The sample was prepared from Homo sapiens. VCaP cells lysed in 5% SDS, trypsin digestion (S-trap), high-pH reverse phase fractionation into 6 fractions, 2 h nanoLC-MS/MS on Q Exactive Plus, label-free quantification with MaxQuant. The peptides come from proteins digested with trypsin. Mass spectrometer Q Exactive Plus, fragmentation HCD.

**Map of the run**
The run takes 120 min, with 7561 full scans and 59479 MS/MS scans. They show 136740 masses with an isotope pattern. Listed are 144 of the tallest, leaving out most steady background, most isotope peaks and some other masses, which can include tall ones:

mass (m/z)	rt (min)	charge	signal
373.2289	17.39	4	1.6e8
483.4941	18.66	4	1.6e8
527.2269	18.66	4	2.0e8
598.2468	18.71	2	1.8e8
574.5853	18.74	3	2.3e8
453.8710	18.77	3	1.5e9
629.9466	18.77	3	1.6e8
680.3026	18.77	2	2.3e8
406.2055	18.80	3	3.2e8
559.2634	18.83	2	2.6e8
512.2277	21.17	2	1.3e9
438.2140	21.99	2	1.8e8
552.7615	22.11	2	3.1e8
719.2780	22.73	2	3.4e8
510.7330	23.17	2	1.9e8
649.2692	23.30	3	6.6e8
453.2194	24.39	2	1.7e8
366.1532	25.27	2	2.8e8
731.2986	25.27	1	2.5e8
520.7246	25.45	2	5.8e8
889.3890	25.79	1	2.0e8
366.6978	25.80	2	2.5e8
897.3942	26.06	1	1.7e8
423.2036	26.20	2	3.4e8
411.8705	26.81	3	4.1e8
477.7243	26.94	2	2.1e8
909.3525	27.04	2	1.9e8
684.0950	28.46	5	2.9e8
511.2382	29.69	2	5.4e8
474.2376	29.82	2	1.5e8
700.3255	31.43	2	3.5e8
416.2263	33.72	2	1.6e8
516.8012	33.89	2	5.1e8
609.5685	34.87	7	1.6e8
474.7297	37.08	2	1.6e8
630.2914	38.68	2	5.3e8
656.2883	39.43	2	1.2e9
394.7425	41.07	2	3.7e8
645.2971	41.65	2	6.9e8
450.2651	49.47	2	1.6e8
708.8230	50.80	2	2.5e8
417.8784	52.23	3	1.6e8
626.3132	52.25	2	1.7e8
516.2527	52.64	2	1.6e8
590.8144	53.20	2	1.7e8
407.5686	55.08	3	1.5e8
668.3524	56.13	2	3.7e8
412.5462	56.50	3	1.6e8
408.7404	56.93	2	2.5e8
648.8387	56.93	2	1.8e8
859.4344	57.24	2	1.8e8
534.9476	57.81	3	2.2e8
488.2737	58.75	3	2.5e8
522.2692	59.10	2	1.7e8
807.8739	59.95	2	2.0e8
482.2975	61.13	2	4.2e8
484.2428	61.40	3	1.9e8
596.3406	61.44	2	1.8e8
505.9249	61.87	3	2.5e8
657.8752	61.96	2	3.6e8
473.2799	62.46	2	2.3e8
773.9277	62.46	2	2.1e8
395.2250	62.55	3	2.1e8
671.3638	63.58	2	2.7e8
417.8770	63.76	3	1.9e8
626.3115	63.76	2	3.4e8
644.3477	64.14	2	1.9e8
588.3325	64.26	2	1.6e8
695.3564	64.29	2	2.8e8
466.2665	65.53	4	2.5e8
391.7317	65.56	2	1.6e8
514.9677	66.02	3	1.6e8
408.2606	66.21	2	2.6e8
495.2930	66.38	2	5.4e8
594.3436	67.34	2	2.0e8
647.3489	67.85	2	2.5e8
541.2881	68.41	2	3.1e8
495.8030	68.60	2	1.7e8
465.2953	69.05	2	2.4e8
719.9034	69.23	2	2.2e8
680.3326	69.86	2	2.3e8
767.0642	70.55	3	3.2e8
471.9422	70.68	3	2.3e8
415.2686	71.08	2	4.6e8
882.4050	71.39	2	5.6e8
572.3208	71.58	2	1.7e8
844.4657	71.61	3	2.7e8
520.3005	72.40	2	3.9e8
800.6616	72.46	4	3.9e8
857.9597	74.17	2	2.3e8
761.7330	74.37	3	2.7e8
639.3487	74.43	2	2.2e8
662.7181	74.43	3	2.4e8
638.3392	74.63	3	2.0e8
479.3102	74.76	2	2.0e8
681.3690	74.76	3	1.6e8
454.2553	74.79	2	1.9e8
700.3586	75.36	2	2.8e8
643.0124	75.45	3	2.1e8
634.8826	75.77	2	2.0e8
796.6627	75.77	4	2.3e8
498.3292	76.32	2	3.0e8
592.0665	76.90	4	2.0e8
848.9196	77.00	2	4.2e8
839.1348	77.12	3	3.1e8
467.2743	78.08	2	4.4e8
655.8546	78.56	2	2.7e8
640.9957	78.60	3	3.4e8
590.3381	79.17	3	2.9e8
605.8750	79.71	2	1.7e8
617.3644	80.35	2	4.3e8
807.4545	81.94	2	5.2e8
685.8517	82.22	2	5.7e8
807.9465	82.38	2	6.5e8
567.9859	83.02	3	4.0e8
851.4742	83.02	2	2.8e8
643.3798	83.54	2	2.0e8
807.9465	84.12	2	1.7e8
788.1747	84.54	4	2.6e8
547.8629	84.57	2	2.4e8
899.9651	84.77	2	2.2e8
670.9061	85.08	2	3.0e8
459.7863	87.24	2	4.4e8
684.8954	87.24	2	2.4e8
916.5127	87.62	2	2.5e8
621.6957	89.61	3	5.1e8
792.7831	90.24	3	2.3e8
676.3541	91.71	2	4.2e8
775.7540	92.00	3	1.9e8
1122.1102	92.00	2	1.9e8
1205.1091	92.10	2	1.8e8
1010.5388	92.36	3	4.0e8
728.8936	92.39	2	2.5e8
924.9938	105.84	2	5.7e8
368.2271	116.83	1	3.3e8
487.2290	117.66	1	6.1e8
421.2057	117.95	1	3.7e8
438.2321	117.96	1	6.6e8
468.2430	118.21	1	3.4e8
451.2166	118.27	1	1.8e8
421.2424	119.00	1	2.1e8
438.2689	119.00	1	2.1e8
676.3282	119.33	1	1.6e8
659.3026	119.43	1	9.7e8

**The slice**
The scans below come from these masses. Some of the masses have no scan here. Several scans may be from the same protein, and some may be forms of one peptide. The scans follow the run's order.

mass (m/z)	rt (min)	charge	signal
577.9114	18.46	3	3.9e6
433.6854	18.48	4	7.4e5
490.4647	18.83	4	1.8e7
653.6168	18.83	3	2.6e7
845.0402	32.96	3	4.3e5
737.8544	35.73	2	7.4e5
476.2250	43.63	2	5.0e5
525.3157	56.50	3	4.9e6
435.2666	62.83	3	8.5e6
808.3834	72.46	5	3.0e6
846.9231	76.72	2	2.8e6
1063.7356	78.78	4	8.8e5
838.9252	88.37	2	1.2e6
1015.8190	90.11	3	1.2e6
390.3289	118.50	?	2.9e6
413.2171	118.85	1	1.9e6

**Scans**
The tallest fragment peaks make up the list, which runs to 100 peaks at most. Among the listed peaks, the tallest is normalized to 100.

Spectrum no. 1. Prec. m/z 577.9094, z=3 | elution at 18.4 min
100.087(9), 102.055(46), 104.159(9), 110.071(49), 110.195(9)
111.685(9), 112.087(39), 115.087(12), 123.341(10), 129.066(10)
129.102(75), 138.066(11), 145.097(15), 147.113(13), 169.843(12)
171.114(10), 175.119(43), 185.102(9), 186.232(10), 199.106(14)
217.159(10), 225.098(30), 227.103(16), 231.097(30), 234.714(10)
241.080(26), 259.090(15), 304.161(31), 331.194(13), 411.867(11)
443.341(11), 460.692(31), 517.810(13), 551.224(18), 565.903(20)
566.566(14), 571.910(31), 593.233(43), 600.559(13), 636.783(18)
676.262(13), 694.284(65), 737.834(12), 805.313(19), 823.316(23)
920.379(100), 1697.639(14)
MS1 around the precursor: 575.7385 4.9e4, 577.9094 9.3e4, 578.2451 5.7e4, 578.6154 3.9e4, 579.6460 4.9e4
Peptide: EENSHSKPETC(cam)EER (highly likely, 90%)
Annotated peaks: 175.119 -> y1, 304.161 -> y2, 593.233 -> y4, 694.284 -> y5, 823.316 -> y6, 920.379 -> y7, 460.692 -> y7^2, 636.783 -> y10^2, 259.090 -> b2, 676.262 -> y5-H2O, 805.313 -> y6-H2O, 241.080 -> b2-H2O, 102.055 -> a1, 231.097 -> a2, 571.910 -> prec-H2O^3, 199.106 -> internal-PE-CO, 225.098 -> internal-SH, 227.103 -> internal-PE, 110.071 -> imm. H, 112.087 -> imm. R-NH3

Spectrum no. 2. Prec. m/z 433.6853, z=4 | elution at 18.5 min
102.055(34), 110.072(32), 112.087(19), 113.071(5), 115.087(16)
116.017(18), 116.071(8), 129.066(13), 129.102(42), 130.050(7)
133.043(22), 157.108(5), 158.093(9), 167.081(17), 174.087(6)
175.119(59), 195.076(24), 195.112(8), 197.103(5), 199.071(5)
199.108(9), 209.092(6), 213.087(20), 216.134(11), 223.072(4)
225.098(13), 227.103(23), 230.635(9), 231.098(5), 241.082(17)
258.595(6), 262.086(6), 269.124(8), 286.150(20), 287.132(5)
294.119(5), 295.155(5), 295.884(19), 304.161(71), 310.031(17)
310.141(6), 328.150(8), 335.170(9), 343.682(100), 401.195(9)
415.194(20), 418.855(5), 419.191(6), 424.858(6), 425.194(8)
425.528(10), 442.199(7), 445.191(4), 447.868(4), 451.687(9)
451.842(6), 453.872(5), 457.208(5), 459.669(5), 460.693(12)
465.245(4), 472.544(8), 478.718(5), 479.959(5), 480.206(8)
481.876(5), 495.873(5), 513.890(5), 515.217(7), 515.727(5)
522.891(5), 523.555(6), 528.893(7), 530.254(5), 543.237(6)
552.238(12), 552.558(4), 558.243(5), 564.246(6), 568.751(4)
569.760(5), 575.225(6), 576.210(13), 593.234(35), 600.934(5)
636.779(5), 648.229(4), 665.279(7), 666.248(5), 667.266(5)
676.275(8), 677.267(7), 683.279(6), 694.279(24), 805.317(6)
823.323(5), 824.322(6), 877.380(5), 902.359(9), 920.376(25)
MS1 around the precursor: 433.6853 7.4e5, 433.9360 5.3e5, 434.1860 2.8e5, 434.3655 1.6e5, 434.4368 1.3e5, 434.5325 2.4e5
Same neutral mass as scan 1, in a different charge state and at about the same time. Recurring here: scan 1's y1, y2, y4, y5, y6, y7, y7^2 and y10^2.
Peptide: EENSHSKPETC(cam)EER (almost certain, 99%)
Annotated peaks: 175.119 -> y1, 304.161 -> y2, 593.234 -> y4, 694.279 -> y5, 823.323 -> y6, 920.376 -> y7, 460.693 -> y7^2, 636.779 -> y10^2, 424.858 -> y10^3, 453.872 -> y11^3, 157.108 -> y1-H2O, 158.093 -> y1-NH3, 286.150 -> y2-H2O, 287.132 -> y2-NH3, 415.194 -> y3-H2O, 575.225 -> y4-H2O, 576.210 -> y4-NH3, 676.275 -> y5-H2O, 805.317 -> y6-H2O, 902.359 -> y7-H2O, 451.687 -> y7-H2O^2, 241.082 -> b2-H2O, 666.248 -> b6-H2O, 102.055 -> a1, 231.098 -> a2, 310.141 -> internal-PET-H2O, 328.150 -> internal-PET, 110.072 -> imm. H, 112.087 -> imm. R-NH3, 133.043 -> imm. C(cam), 425.194 -> y10^3 isotope, 425.528 -> y10^3 2nd isotope

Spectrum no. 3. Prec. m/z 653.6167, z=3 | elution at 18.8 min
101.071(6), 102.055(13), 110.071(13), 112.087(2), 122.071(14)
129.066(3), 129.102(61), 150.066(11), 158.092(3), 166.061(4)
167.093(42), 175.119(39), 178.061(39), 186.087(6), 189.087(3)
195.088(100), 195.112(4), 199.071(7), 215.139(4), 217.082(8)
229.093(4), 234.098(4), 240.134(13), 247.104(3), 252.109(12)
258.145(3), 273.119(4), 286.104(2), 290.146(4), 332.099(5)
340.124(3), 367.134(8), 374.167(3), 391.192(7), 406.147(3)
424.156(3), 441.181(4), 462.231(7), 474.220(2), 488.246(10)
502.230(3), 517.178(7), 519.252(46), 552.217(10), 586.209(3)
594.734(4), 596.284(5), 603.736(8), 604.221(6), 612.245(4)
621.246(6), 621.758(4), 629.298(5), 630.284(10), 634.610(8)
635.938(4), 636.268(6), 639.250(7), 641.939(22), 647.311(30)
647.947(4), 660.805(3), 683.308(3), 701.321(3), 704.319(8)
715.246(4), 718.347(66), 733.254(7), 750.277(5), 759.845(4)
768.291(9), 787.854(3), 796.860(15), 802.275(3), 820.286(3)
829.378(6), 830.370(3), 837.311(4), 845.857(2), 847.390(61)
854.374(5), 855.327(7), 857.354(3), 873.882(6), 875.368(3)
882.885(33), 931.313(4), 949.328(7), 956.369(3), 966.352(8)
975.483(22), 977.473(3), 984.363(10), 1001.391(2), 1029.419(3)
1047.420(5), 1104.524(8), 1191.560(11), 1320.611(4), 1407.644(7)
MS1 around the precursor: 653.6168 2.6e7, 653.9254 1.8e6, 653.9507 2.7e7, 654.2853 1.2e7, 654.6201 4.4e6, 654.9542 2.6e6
Peptide: GHGDGQSESEKEAQGATDR (almost certain, 99%)
Annotated peaks: 175.119 -> y1, 290.146 -> y2, 391.192 -> y3, 462.231 -> y4, 519.252 -> y5, 647.311 -> y6, 718.347 -> y7, 847.390 -> y8, 975.483 -> y9, 488.246 -> y9^2, 1104.524 -> y10, 1191.560 -> y11, 596.284 -> y11^2, 1320.611 -> y12, 660.805 -> y12^2, 1407.644 -> y13, 704.319 -> y13^2, 796.860 -> y15^2, 854.374 -> y16^2, 882.885 -> y17^2, 634.610 -> y18^3, 195.088 -> b2, 252.109 -> b3, 367.134 -> b4, 424.156 -> b5, 552.217 -> b6, 639.250 -> b7, 768.291 -> b8, 855.327 -> b9, 984.363 -> b10, 158.092 -> y1-NH3, 273.119 -> y2-NH3, 374.167 -> y3-NH3, 502.230 -> y5-NH3, 629.298 -> y6-H2O, 630.284 -> y6-NH3, 701.321 -> y7-NH3, 829.378 -> y8-H2O, 830.370 -> y8-NH3, 787.854 -> y15-H2O^2, 845.857 -> y16-NH3^2, 873.882 -> y17-H2O^2, 234.098 -> b3-H2O, 406.147 -> b5-H2O, 750.277 -> b8-H2O, 837.311 -> b9-H2O, 966.352 -> b10-H2O, 612.245 -> b12-H2O^2, 167.093 -> a2, 956.369 -> a10, 647.947 -> prec-NH3^3, 129.066 -> internal-GA, 186.087 -> internal-GQ, 189.087 -> internal-SE-CO, 199.071 -> internal-SE-H2O, 217.082 -> internal-SE, 240.134 -> internal-EK-H2O, 258.145 -> internal-EK, 474.220 -> internal-ESEK, 101.071 -> imm. Q, 102.055 -> imm. E, 110.071 -> imm. H, 112.087 -> imm. R-NH3

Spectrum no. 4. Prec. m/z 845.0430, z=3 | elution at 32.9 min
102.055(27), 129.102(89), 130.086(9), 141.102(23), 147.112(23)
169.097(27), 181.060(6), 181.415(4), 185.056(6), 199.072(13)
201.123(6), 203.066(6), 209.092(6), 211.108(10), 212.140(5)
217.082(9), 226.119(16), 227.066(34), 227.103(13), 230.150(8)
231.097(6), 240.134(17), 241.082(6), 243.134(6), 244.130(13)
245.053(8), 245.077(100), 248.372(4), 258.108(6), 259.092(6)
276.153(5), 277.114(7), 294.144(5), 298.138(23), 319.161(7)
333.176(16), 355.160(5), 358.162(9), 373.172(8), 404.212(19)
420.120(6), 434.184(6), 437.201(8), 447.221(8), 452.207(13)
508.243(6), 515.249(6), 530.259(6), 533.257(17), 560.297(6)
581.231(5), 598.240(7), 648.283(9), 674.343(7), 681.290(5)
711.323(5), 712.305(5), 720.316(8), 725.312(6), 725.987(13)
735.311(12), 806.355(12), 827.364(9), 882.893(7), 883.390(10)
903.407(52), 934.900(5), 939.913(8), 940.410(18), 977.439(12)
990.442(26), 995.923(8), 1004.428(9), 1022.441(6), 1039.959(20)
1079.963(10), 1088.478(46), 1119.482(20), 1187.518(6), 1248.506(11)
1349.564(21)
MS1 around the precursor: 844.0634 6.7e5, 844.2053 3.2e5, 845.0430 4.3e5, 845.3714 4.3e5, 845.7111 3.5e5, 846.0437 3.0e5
Peptide: EDLPAENGETKTEESPASDEAGEK (almost certain, 99%)
Annotated peaks: 147.112 -> y1, 276.153 -> y2, 333.176 -> y3, 404.212 -> y4, 533.257 -> y5, 648.283 -> y6, 735.311 -> y7, 806.355 -> y8, 903.407 -> y9, 452.207 -> y9^2, 990.442 -> y10, 1119.482 -> y11, 1248.506 -> y12, 1349.564 -> y13, 882.893 -> y17^2, 939.913 -> y18^2, 1004.428 -> y19^2, 1039.959 -> y20^2, 1088.478 -> y21^2, 725.987 -> y21^3, 245.077 -> b2, 358.162 -> b3, 129.102 -> y1-H2O, 130.086 -> y1-NH3, 515.249 -> y5-H2O, 995.923 -> y19-NH3^2, 1079.963 -> y21-NH3^2, 227.066 -> b2-H2O, 437.201 -> b4-H2O, 508.243 -> b5-H2O, 934.900 -> b18-NH3^2, 102.055 -> a1, 217.082 -> a2, 141.102 -> internal-PA-CO, 169.097 -> internal-PA, 185.056 -> internal-SD-H2O, 203.066 -> internal-SD, 212.140 -> internal-TK-H2O, 230.150 -> internal-TK, 231.097 -> internal-ET, 241.082 -> internal-EE-H2O, 258.108 -> internal-EAG, 259.092 -> internal-EE, 298.138 -> internal-PAE, 883.390 -> y17^2 isotope

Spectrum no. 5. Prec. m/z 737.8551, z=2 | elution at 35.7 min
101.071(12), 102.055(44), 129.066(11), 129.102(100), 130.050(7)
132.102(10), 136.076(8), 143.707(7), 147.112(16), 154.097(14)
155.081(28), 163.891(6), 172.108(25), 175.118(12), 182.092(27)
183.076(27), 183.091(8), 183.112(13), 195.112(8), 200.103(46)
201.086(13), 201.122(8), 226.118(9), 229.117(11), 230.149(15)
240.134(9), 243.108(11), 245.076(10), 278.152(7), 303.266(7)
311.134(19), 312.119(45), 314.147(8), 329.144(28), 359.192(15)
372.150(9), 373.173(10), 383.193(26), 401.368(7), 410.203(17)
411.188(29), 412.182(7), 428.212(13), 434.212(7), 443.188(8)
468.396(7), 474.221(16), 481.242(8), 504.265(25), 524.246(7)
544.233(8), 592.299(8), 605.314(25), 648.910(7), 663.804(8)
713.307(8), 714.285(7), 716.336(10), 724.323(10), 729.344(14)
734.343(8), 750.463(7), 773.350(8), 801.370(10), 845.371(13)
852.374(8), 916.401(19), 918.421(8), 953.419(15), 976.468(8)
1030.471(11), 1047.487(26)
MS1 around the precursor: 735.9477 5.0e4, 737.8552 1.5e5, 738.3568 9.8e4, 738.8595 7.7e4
Peptide: QAEVANQETKEDL (almost certain, 99%)
Annotated peaks: 132.102 -> y1, 504.265 -> y4, 605.314 -> y5, 734.343 -> y6, 976.468 -> y8, 1047.487 -> y9, 524.246 -> y9^2, 200.103 -> b2, 329.144 -> b3, 428.212 -> b4, 229.117 -> y2-H2O, 716.336 -> y6-H2O, 1030.471 -> y9-NH3, 182.092 -> b2-H2O, 183.076 -> b2-NH3, 311.134 -> b3-H2O, 312.119 -> b3-NH3, 410.203 -> b4-H2O, 411.188 -> b4-NH3, 481.242 -> b5-H2O, 724.323 -> b7-NH3, 852.374 -> b8-H2O, 953.419 -> b9-H2O, 663.804 -> b12-NH3^2, 101.071 -> a1, 172.108 -> a2, 729.344 -> prec-NH3^2, 201.086 -> internal-AE, 230.149 -> internal-TK, 243.108 -> internal-NQ, 245.076 -> internal-ED, 314.147 -> internal-ANQ, 359.192 -> internal-ETK, 372.150 -> internal-NQE, 373.173 -> internal-KED, 443.188 -> internal-ANQE, 474.221 -> internal-TKED, 102.055 -> imm. E

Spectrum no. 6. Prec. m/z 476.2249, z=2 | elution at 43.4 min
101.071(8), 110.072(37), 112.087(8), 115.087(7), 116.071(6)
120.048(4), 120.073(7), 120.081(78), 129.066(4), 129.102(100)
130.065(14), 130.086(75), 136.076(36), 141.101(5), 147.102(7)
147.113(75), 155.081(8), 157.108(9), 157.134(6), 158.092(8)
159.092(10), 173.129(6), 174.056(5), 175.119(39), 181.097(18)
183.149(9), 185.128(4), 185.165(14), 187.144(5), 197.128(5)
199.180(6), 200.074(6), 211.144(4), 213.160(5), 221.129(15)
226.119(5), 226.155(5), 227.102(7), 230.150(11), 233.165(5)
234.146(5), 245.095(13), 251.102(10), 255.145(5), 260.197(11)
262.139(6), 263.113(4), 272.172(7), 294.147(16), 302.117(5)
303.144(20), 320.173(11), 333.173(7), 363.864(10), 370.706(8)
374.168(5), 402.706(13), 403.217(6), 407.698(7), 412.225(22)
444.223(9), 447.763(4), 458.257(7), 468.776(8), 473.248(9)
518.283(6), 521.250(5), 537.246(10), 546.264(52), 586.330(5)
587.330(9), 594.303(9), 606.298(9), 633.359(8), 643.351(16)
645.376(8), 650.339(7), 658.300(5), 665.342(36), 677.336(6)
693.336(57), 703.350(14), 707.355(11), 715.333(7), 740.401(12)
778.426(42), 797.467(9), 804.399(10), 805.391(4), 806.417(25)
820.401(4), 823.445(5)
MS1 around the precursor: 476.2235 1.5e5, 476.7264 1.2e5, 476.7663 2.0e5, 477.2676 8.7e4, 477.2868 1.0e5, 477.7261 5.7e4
Peptide: M(ox)PGLGWM(ox)K (almost certain, 99%)
Annotated peaks: 147.113 -> y1, 294.147 -> y2, 537.246 -> y4, 650.339 -> y5, 707.355 -> y6, 804.399 -> y7, 402.706 -> y7^2, 245.095 -> b2, 302.117 -> b3, 658.300 -> b6, 129.102 -> y1-H2O, 130.086 -> y1-NH3, 230.150 -> y2-CH4SO, 473.248 -> y4-CH4SO, 586.330 -> y5-CH4SO, 643.351 -> y6-CH4SO, 370.706 -> y7-CH4SO^2, 181.097 -> b2-CH4SO, 594.303 -> b6-CH4SO, 120.048 -> a1, 444.223 -> prec-CH4SO^2, 159.092 -> imm. W

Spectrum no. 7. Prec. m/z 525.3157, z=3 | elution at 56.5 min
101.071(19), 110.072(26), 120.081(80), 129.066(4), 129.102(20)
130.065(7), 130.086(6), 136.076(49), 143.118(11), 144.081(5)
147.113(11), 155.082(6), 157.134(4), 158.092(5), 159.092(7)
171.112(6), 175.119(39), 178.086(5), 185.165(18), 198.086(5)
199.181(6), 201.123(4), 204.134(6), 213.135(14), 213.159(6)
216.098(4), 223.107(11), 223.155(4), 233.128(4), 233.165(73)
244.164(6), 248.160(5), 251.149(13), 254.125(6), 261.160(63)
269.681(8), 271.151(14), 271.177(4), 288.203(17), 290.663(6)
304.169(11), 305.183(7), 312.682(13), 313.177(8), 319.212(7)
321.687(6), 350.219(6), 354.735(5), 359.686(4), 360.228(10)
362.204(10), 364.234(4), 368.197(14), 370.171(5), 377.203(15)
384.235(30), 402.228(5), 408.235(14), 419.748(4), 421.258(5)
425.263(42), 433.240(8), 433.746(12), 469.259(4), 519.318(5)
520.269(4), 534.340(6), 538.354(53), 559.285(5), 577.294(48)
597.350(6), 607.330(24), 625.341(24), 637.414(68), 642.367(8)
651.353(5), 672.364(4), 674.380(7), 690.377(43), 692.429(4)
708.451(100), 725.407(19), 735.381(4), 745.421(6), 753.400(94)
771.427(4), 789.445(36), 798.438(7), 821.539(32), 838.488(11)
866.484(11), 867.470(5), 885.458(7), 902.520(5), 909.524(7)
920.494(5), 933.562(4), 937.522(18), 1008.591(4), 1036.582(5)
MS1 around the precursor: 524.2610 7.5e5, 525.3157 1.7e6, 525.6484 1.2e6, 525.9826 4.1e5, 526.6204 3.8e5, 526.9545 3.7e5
Peptide: NRLPGSQLAVLHIR (almost certain, 99%)
Annotated peaks: 175.119 -> y1, 288.203 -> y2, 425.263 -> y3, 213.135 -> y3^2, 637.414 -> y5, 319.212 -> y5^2, 708.451 -> y6, 821.539 -> y7, 271.151 -> b2, 384.235 -> b3, 625.341 -> b6, 313.177 -> b6^2, 753.400 -> b7, 377.203 -> b7^2, 866.484 -> b8, 433.746 -> b8^2, 937.522 -> b9, 1036.582 -> b10, 158.092 -> y1-NH3, 271.177 -> y2-NH3, 408.235 -> y3-NH3, 254.125 -> b2-NH3, 607.330 -> b6-H2O, 304.169 -> b6-H2O^2, 368.197 -> b7-H2O^2, 920.494 -> b9-NH3, 597.350 -> a6, 725.407 -> a7, 838.488 -> a8, 909.524 -> a9, 1008.591 -> a10, 143.118 -> internal-AV-CO, 155.082 -> internal-PG, 171.112 -> internal-AV, 185.165 -> internal-VL-CO, 198.086 -> internal-SQ-H2O, 213.159 -> internal-VL, 216.098 -> internal-SQ, 223.155 -> internal-LH-CO, 251.149 -> internal-LH, 350.219 -> internal-VLH, 364.234 -> internal-LHI, 370.171 -> internal-PGSQ, 421.258 -> internal-AVLH, 101.071 -> imm. Q, 110.072 -> imm. H

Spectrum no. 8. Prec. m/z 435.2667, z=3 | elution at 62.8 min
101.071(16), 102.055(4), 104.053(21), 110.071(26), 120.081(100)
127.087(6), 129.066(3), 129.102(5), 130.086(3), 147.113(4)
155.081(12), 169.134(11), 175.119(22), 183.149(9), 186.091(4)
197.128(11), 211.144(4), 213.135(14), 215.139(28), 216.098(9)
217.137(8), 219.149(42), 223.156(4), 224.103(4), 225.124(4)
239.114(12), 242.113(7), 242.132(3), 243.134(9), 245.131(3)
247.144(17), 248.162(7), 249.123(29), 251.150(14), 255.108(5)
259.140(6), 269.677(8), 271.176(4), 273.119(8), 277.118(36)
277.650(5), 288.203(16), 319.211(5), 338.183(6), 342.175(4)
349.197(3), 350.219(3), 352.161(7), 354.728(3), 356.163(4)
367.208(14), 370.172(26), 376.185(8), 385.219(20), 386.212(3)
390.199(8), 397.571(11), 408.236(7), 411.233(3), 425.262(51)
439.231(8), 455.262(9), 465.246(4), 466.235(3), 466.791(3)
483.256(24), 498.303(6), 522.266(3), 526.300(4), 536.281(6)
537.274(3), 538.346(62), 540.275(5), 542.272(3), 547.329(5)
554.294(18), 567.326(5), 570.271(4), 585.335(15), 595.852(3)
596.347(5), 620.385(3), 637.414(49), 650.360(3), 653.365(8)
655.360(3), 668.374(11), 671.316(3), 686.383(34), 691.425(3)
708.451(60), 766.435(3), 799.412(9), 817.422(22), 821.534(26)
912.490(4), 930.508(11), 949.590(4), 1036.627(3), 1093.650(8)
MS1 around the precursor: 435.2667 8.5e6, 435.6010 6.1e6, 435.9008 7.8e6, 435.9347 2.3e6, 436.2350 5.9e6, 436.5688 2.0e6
Against scan 7, this peptide measures about 270.15 Da lighter. Recurring here: that scan's y1, y2, y3, y3^2, y5, y5^2, y6 and y7. Shifted by that mass: scan 7's b7 to 483.256 (b5 here).
Peptide: LPGSQLAVLHIR (almost certain, 99%)
Annotated peaks: 175.119 -> y1, 288.203 -> y2, 425.262 -> y3, 213.135 -> y3^2, 538.346 -> y4, 269.677 -> y4^2, 637.414 -> y5, 319.211 -> y5^2, 708.451 -> y6, 354.728 -> y6^2, 821.534 -> y7, 949.590 -> y8, 1036.627 -> y9, 1093.650 -> y10, 547.329 -> y10^2, 595.852 -> y11^2, 397.571 -> y11^3, 211.144 -> b2, 483.256 -> b5, 271.176 -> y2-NH3, 408.236 -> y3-NH3, 620.385 -> y5-NH3, 691.425 -> y6-NH3, 466.791 -> y8-NH3^2, 465.246 -> b5-H2O, 183.149 -> a2, 455.262 -> a5, 224.103 -> internal-PGS-H2O, 242.113 -> internal-PGS, 255.108 -> internal-GSQ-H2O, 273.119 -> internal-GSQ, 350.219 -> internal-VLH, 370.172 -> internal-PGSQ, 554.294 -> internal-PGSQLA, 101.071 -> imm. Q, 110.071 -> imm. H
Probable second peptide in the scan: VFELMTSLHTK [z=3] - 147.113 -> y1, 247.144 -> b2, 248.162 -> y2, 376.185 -> b3, 385.219 -> y3, 498.303 -> y4, 585.335 -> y5, 686.383 -> y6, 817.422 -> y7, 930.508 -> y8

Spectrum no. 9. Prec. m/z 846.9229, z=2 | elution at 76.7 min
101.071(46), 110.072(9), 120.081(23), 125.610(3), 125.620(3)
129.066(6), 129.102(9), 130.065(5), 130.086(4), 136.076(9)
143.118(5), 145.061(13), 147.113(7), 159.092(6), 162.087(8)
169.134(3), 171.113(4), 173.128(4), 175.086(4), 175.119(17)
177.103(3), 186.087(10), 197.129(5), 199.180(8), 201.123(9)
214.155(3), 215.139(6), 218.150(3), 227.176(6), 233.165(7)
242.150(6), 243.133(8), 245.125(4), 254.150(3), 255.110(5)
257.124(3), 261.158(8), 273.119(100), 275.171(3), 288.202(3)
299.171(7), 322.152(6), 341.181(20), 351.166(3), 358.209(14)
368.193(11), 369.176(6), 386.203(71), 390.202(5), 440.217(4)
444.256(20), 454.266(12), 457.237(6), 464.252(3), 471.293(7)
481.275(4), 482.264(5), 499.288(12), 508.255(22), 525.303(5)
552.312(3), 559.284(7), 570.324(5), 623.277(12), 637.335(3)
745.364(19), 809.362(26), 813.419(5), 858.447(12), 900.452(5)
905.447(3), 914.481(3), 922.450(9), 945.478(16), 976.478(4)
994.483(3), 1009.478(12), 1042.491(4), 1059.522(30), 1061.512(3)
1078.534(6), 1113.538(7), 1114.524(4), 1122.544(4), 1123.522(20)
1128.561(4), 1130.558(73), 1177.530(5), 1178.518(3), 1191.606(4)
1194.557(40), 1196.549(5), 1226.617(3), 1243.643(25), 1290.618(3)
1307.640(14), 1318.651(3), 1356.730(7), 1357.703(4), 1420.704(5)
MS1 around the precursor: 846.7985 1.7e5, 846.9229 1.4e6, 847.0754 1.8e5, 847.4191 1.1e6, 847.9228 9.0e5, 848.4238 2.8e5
Peptide: SGQLIANSIWDSVM(ox)R (almost certain, 99%)
Annotated peaks: 175.119 -> y1, 322.152 -> y2, 508.255 -> y4, 623.277 -> y5, 809.362 -> y6, 922.450 -> y7, 1009.478 -> y8, 1123.522 -> y9, 1194.557 -> y10, 1307.640 -> y11, 145.061 -> b2, 273.119 -> b3, 386.203 -> b4, 499.288 -> b5, 570.324 -> b6, 444.256 -> y4-CH4SO, 559.284 -> y5-CH4SO, 745.364 -> y6-CH4SO, 858.447 -> y7-CH4SO, 945.478 -> y8-CH4SO, 1059.522 -> y9-CH4SO, 1130.558 -> y10-CH4SO, 1177.530 -> y10-NH3, 1243.643 -> y11-CH4SO, 1290.618 -> y11-NH3, 1356.730 -> y12-CH4SO, 255.110 -> b3-H2O, 368.193 -> b4-H2O, 369.176 -> b4-NH3, 481.275 -> b5-H2O, 482.264 -> b5-NH3, 552.312 -> b6-H2O, 245.125 -> a3, 358.209 -> a4, 471.293 -> a5, 173.128 -> internal-SI-CO, 186.087 -> internal-GQ, 199.180 -> internal-LI-CO, 201.123 -> internal-SI, 214.155 -> internal-QL-CO, 227.176 -> internal-LI, 242.150 -> internal-QL, 299.171 -> internal-GQL, 101.071 -> imm. Q, 159.092 -> imm. W

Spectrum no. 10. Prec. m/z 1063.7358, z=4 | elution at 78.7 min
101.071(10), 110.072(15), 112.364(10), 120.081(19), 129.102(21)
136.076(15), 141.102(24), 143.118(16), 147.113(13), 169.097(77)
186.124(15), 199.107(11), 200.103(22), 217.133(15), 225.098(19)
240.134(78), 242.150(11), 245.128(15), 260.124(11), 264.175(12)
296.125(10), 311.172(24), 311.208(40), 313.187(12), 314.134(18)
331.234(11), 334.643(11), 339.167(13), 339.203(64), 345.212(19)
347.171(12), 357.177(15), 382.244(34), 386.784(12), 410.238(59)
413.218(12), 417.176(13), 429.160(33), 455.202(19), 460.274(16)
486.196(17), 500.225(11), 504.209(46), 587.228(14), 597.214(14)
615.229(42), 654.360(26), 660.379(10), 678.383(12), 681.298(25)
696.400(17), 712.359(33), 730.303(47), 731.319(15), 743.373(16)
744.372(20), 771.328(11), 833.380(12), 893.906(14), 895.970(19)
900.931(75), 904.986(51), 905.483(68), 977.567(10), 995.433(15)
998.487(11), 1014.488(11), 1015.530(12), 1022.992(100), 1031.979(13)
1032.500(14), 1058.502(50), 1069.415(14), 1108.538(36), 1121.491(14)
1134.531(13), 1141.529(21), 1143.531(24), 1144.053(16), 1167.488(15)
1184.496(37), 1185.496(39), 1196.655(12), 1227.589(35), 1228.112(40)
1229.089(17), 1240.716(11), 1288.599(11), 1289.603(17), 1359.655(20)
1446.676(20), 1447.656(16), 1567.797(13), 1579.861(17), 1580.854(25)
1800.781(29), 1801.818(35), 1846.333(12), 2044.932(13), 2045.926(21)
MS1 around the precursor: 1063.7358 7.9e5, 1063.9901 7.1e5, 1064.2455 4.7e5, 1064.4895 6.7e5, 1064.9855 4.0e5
Peptide: SPTAM(ox)PEPWGNPTDDGEPAAVAPFPAWSAFGKEDHDEALK (highly likely, 90%)
Annotated peaks: 147.113 -> y1, 331.234 -> y3, 460.274 -> y4, 712.359 -> y6, 1141.529 -> y10, 1288.599 -> y11, 1359.655 -> y12, 1446.676 -> y13, 900.931 -> y16^2, 1022.992 -> y18^2, 1058.502 -> y19^2, 1227.589 -> y23^2, 357.177 -> b4, 504.209 -> b5, 730.303 -> b7, 1184.496 -> b11, 129.102 -> y1-H2O, 1014.488 -> y18-NH3^2, 1134.531 -> y21-H2O^2, 339.167 -> b4-H2O, 486.196 -> b5-H2O, 995.433 -> b9-H2O, 1167.488 -> b11-NH3, 2044.932 -> b39-NH3^2, 240.134 -> internal-PAA, 242.150 -> internal-AAV, 296.125 -> internal-PTD-H2O, 313.187 -> internal-AAVA, 314.134 -> internal-PTD, 339.203 -> internal-PAAV, 410.238 -> internal-PAAVA, 413.218 -> internal-APFP, 417.176 -> internal-PTAM(ox), 429.160 -> internal-PTDD, 455.202 -> internal-PWGN, 681.298 -> internal-PEPWGN, 110.072 -> imm. H, 120.081 -> imm. F, 1185.496 -> b11 isotope, 1289.603 -> y11 isotope

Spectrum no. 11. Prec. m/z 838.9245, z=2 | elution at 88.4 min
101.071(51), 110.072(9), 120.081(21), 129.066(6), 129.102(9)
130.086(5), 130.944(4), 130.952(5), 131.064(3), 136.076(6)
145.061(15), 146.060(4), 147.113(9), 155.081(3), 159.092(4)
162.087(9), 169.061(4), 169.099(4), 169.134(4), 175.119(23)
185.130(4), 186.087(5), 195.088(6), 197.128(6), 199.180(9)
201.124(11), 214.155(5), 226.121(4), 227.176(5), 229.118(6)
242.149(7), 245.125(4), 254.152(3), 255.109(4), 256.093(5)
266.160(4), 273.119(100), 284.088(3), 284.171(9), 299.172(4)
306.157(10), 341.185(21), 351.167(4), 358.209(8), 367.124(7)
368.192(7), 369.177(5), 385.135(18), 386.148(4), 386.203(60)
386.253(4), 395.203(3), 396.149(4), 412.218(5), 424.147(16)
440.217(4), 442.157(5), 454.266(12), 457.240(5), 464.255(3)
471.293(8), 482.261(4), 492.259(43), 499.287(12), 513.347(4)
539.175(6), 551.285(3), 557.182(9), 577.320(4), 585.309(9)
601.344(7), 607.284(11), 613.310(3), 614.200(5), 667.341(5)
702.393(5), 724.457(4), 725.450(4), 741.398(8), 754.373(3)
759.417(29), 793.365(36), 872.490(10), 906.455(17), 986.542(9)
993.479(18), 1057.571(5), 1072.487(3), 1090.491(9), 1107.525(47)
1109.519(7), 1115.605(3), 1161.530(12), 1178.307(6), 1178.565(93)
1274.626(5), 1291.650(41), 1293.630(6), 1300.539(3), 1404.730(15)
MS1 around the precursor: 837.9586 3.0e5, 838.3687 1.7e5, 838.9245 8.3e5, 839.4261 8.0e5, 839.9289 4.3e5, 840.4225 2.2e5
Against scan 9, this peptide measures about 16.00 Da lighter. Shared peaks include that scan's b2, b3, b4, b5 and y1. Moved by the same mass: scan 9's y2 to 306.157, y4 to 492.259, y5 to 607.284, y6 to 793.365, y7 to 906.455.
Peptide: SGQLIANSIWDSVMR (almost certain, 99%)
Annotated peaks: 175.119 -> y1, 306.157 -> y2, 492.259 -> y4, 607.284 -> y5, 793.365 -> y6, 906.455 -> y7, 993.479 -> y8, 1107.525 -> y9, 1178.565 -> y10, 1291.650 -> y11, 1404.730 -> y12, 145.061 -> b2, 273.119 -> b3, 386.203 -> b4, 499.287 -> b5, 1090.491 -> y9-NH3, 1161.530 -> y10-NH3, 1274.626 -> y11-NH3, 255.109 -> b3-H2O, 256.093 -> b3-NH3, 368.192 -> b4-H2O, 369.177 -> b4-NH3, 482.261 -> b5-NH3, 667.341 -> b7-NH3, 754.373 -> b8-NH3, 245.125 -> a3, 358.209 -> a4, 471.293 -> a5, 185.130 -> internal-IA, 186.087 -> internal-GQ, 199.180 -> internal-LI-CO, 201.124 -> internal-SI, 214.155 -> internal-QL-CO, 227.176 -> internal-LI, 242.149 -> internal-QL, 299.172 -> internal-GQL, 101.071 -> imm. Q, 159.092 -> imm. W

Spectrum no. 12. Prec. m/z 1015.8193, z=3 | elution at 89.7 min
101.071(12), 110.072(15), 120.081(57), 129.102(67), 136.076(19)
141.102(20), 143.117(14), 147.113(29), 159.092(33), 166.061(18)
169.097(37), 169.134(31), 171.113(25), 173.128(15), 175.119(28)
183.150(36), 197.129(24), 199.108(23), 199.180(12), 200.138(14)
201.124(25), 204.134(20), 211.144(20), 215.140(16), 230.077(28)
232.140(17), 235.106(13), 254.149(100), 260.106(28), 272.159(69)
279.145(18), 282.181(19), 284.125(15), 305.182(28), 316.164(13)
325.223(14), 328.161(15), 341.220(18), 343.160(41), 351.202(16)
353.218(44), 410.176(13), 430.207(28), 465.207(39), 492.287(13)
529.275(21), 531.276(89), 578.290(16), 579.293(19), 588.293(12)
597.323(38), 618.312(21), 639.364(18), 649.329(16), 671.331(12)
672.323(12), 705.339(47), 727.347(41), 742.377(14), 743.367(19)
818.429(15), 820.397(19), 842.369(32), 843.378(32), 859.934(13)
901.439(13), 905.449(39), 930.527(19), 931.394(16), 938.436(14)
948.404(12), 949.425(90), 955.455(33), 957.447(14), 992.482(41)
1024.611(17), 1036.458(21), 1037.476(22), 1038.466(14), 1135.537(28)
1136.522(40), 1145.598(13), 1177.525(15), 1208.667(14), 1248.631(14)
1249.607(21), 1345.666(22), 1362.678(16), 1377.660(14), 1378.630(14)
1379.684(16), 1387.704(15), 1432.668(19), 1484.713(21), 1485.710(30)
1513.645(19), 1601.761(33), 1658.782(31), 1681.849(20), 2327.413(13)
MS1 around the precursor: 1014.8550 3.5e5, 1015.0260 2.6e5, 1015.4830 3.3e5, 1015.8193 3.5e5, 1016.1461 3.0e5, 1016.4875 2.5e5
Peptide: KTPTFLEIWNDSVDGDSFSSLSSPETGK at M+1 (highly likely, 90%)
Annotated peaks: 147.113 -> y1, 204.134 -> y2, 305.182 -> y3, 531.276 -> y5, 618.312 -> y6, 705.339 -> y7, 818.429 -> y8, 905.449 -> y9, 992.482 -> y10, 1513.645 -> y15, 930.527 -> b8, 1345.666 -> b11, 129.102 -> y1-H2O, 120.081 -> imm. F, 159.092 -> imm. W

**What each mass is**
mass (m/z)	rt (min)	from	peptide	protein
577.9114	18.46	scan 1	EENSHSKPETC(cam)EER	PRUNE2
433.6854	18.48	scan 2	EENSHSKPETC(cam)EER	PRUNE2
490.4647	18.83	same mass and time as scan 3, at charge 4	GHGDGQSESEKEAQGATDR	PRUNE2
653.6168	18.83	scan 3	GHGDGQSESEKEAQGATDR	PRUNE2
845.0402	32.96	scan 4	EDLPAENGETKTEESPASDEAGEK	HMGN1
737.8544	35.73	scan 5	QAEVANQETKEDL	HMGN1
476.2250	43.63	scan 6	M(ox)PGLGWM(ox)K	PRUNE2
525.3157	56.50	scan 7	NRLPGSQLAVLHIR	PRUNE2
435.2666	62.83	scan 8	LPGSQLAVLHIR	PRUNE2
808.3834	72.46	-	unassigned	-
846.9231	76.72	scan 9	SGQLIANSIWDSVM(ox)R	PRUNE2
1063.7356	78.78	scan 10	SPTAM(ox)PEPWGNPTDDGEPAAVAPFPAWSAFGKEDHDEALK	PRUNE2
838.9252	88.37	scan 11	SGQLIANSIWDSVMR	PRUNE2
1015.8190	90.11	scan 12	KTPTFLEIWNDSVDGDSFSSLSSPETGK at M+1	PRUNE2
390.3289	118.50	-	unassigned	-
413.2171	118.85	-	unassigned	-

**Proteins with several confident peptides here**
- Scans 1, 2, 3, 6, 7, 8, 9, 10, 11 and 12: 8 peptides of Protein prune homolog 2 (PRUNE2, Q8WUY3). These scans cover residues 774-813, 1211-1225, 1318-1336, 1617-1644, 2448-2461, 2556-2569 and 2972-2979 of its 3088 residues.
- Scans 4 and 5: 2 peptides of Non-histone chromosomal protein HMG-14 (HMGN1, P05114). These scans cover residues 62-95 of its 100 residues.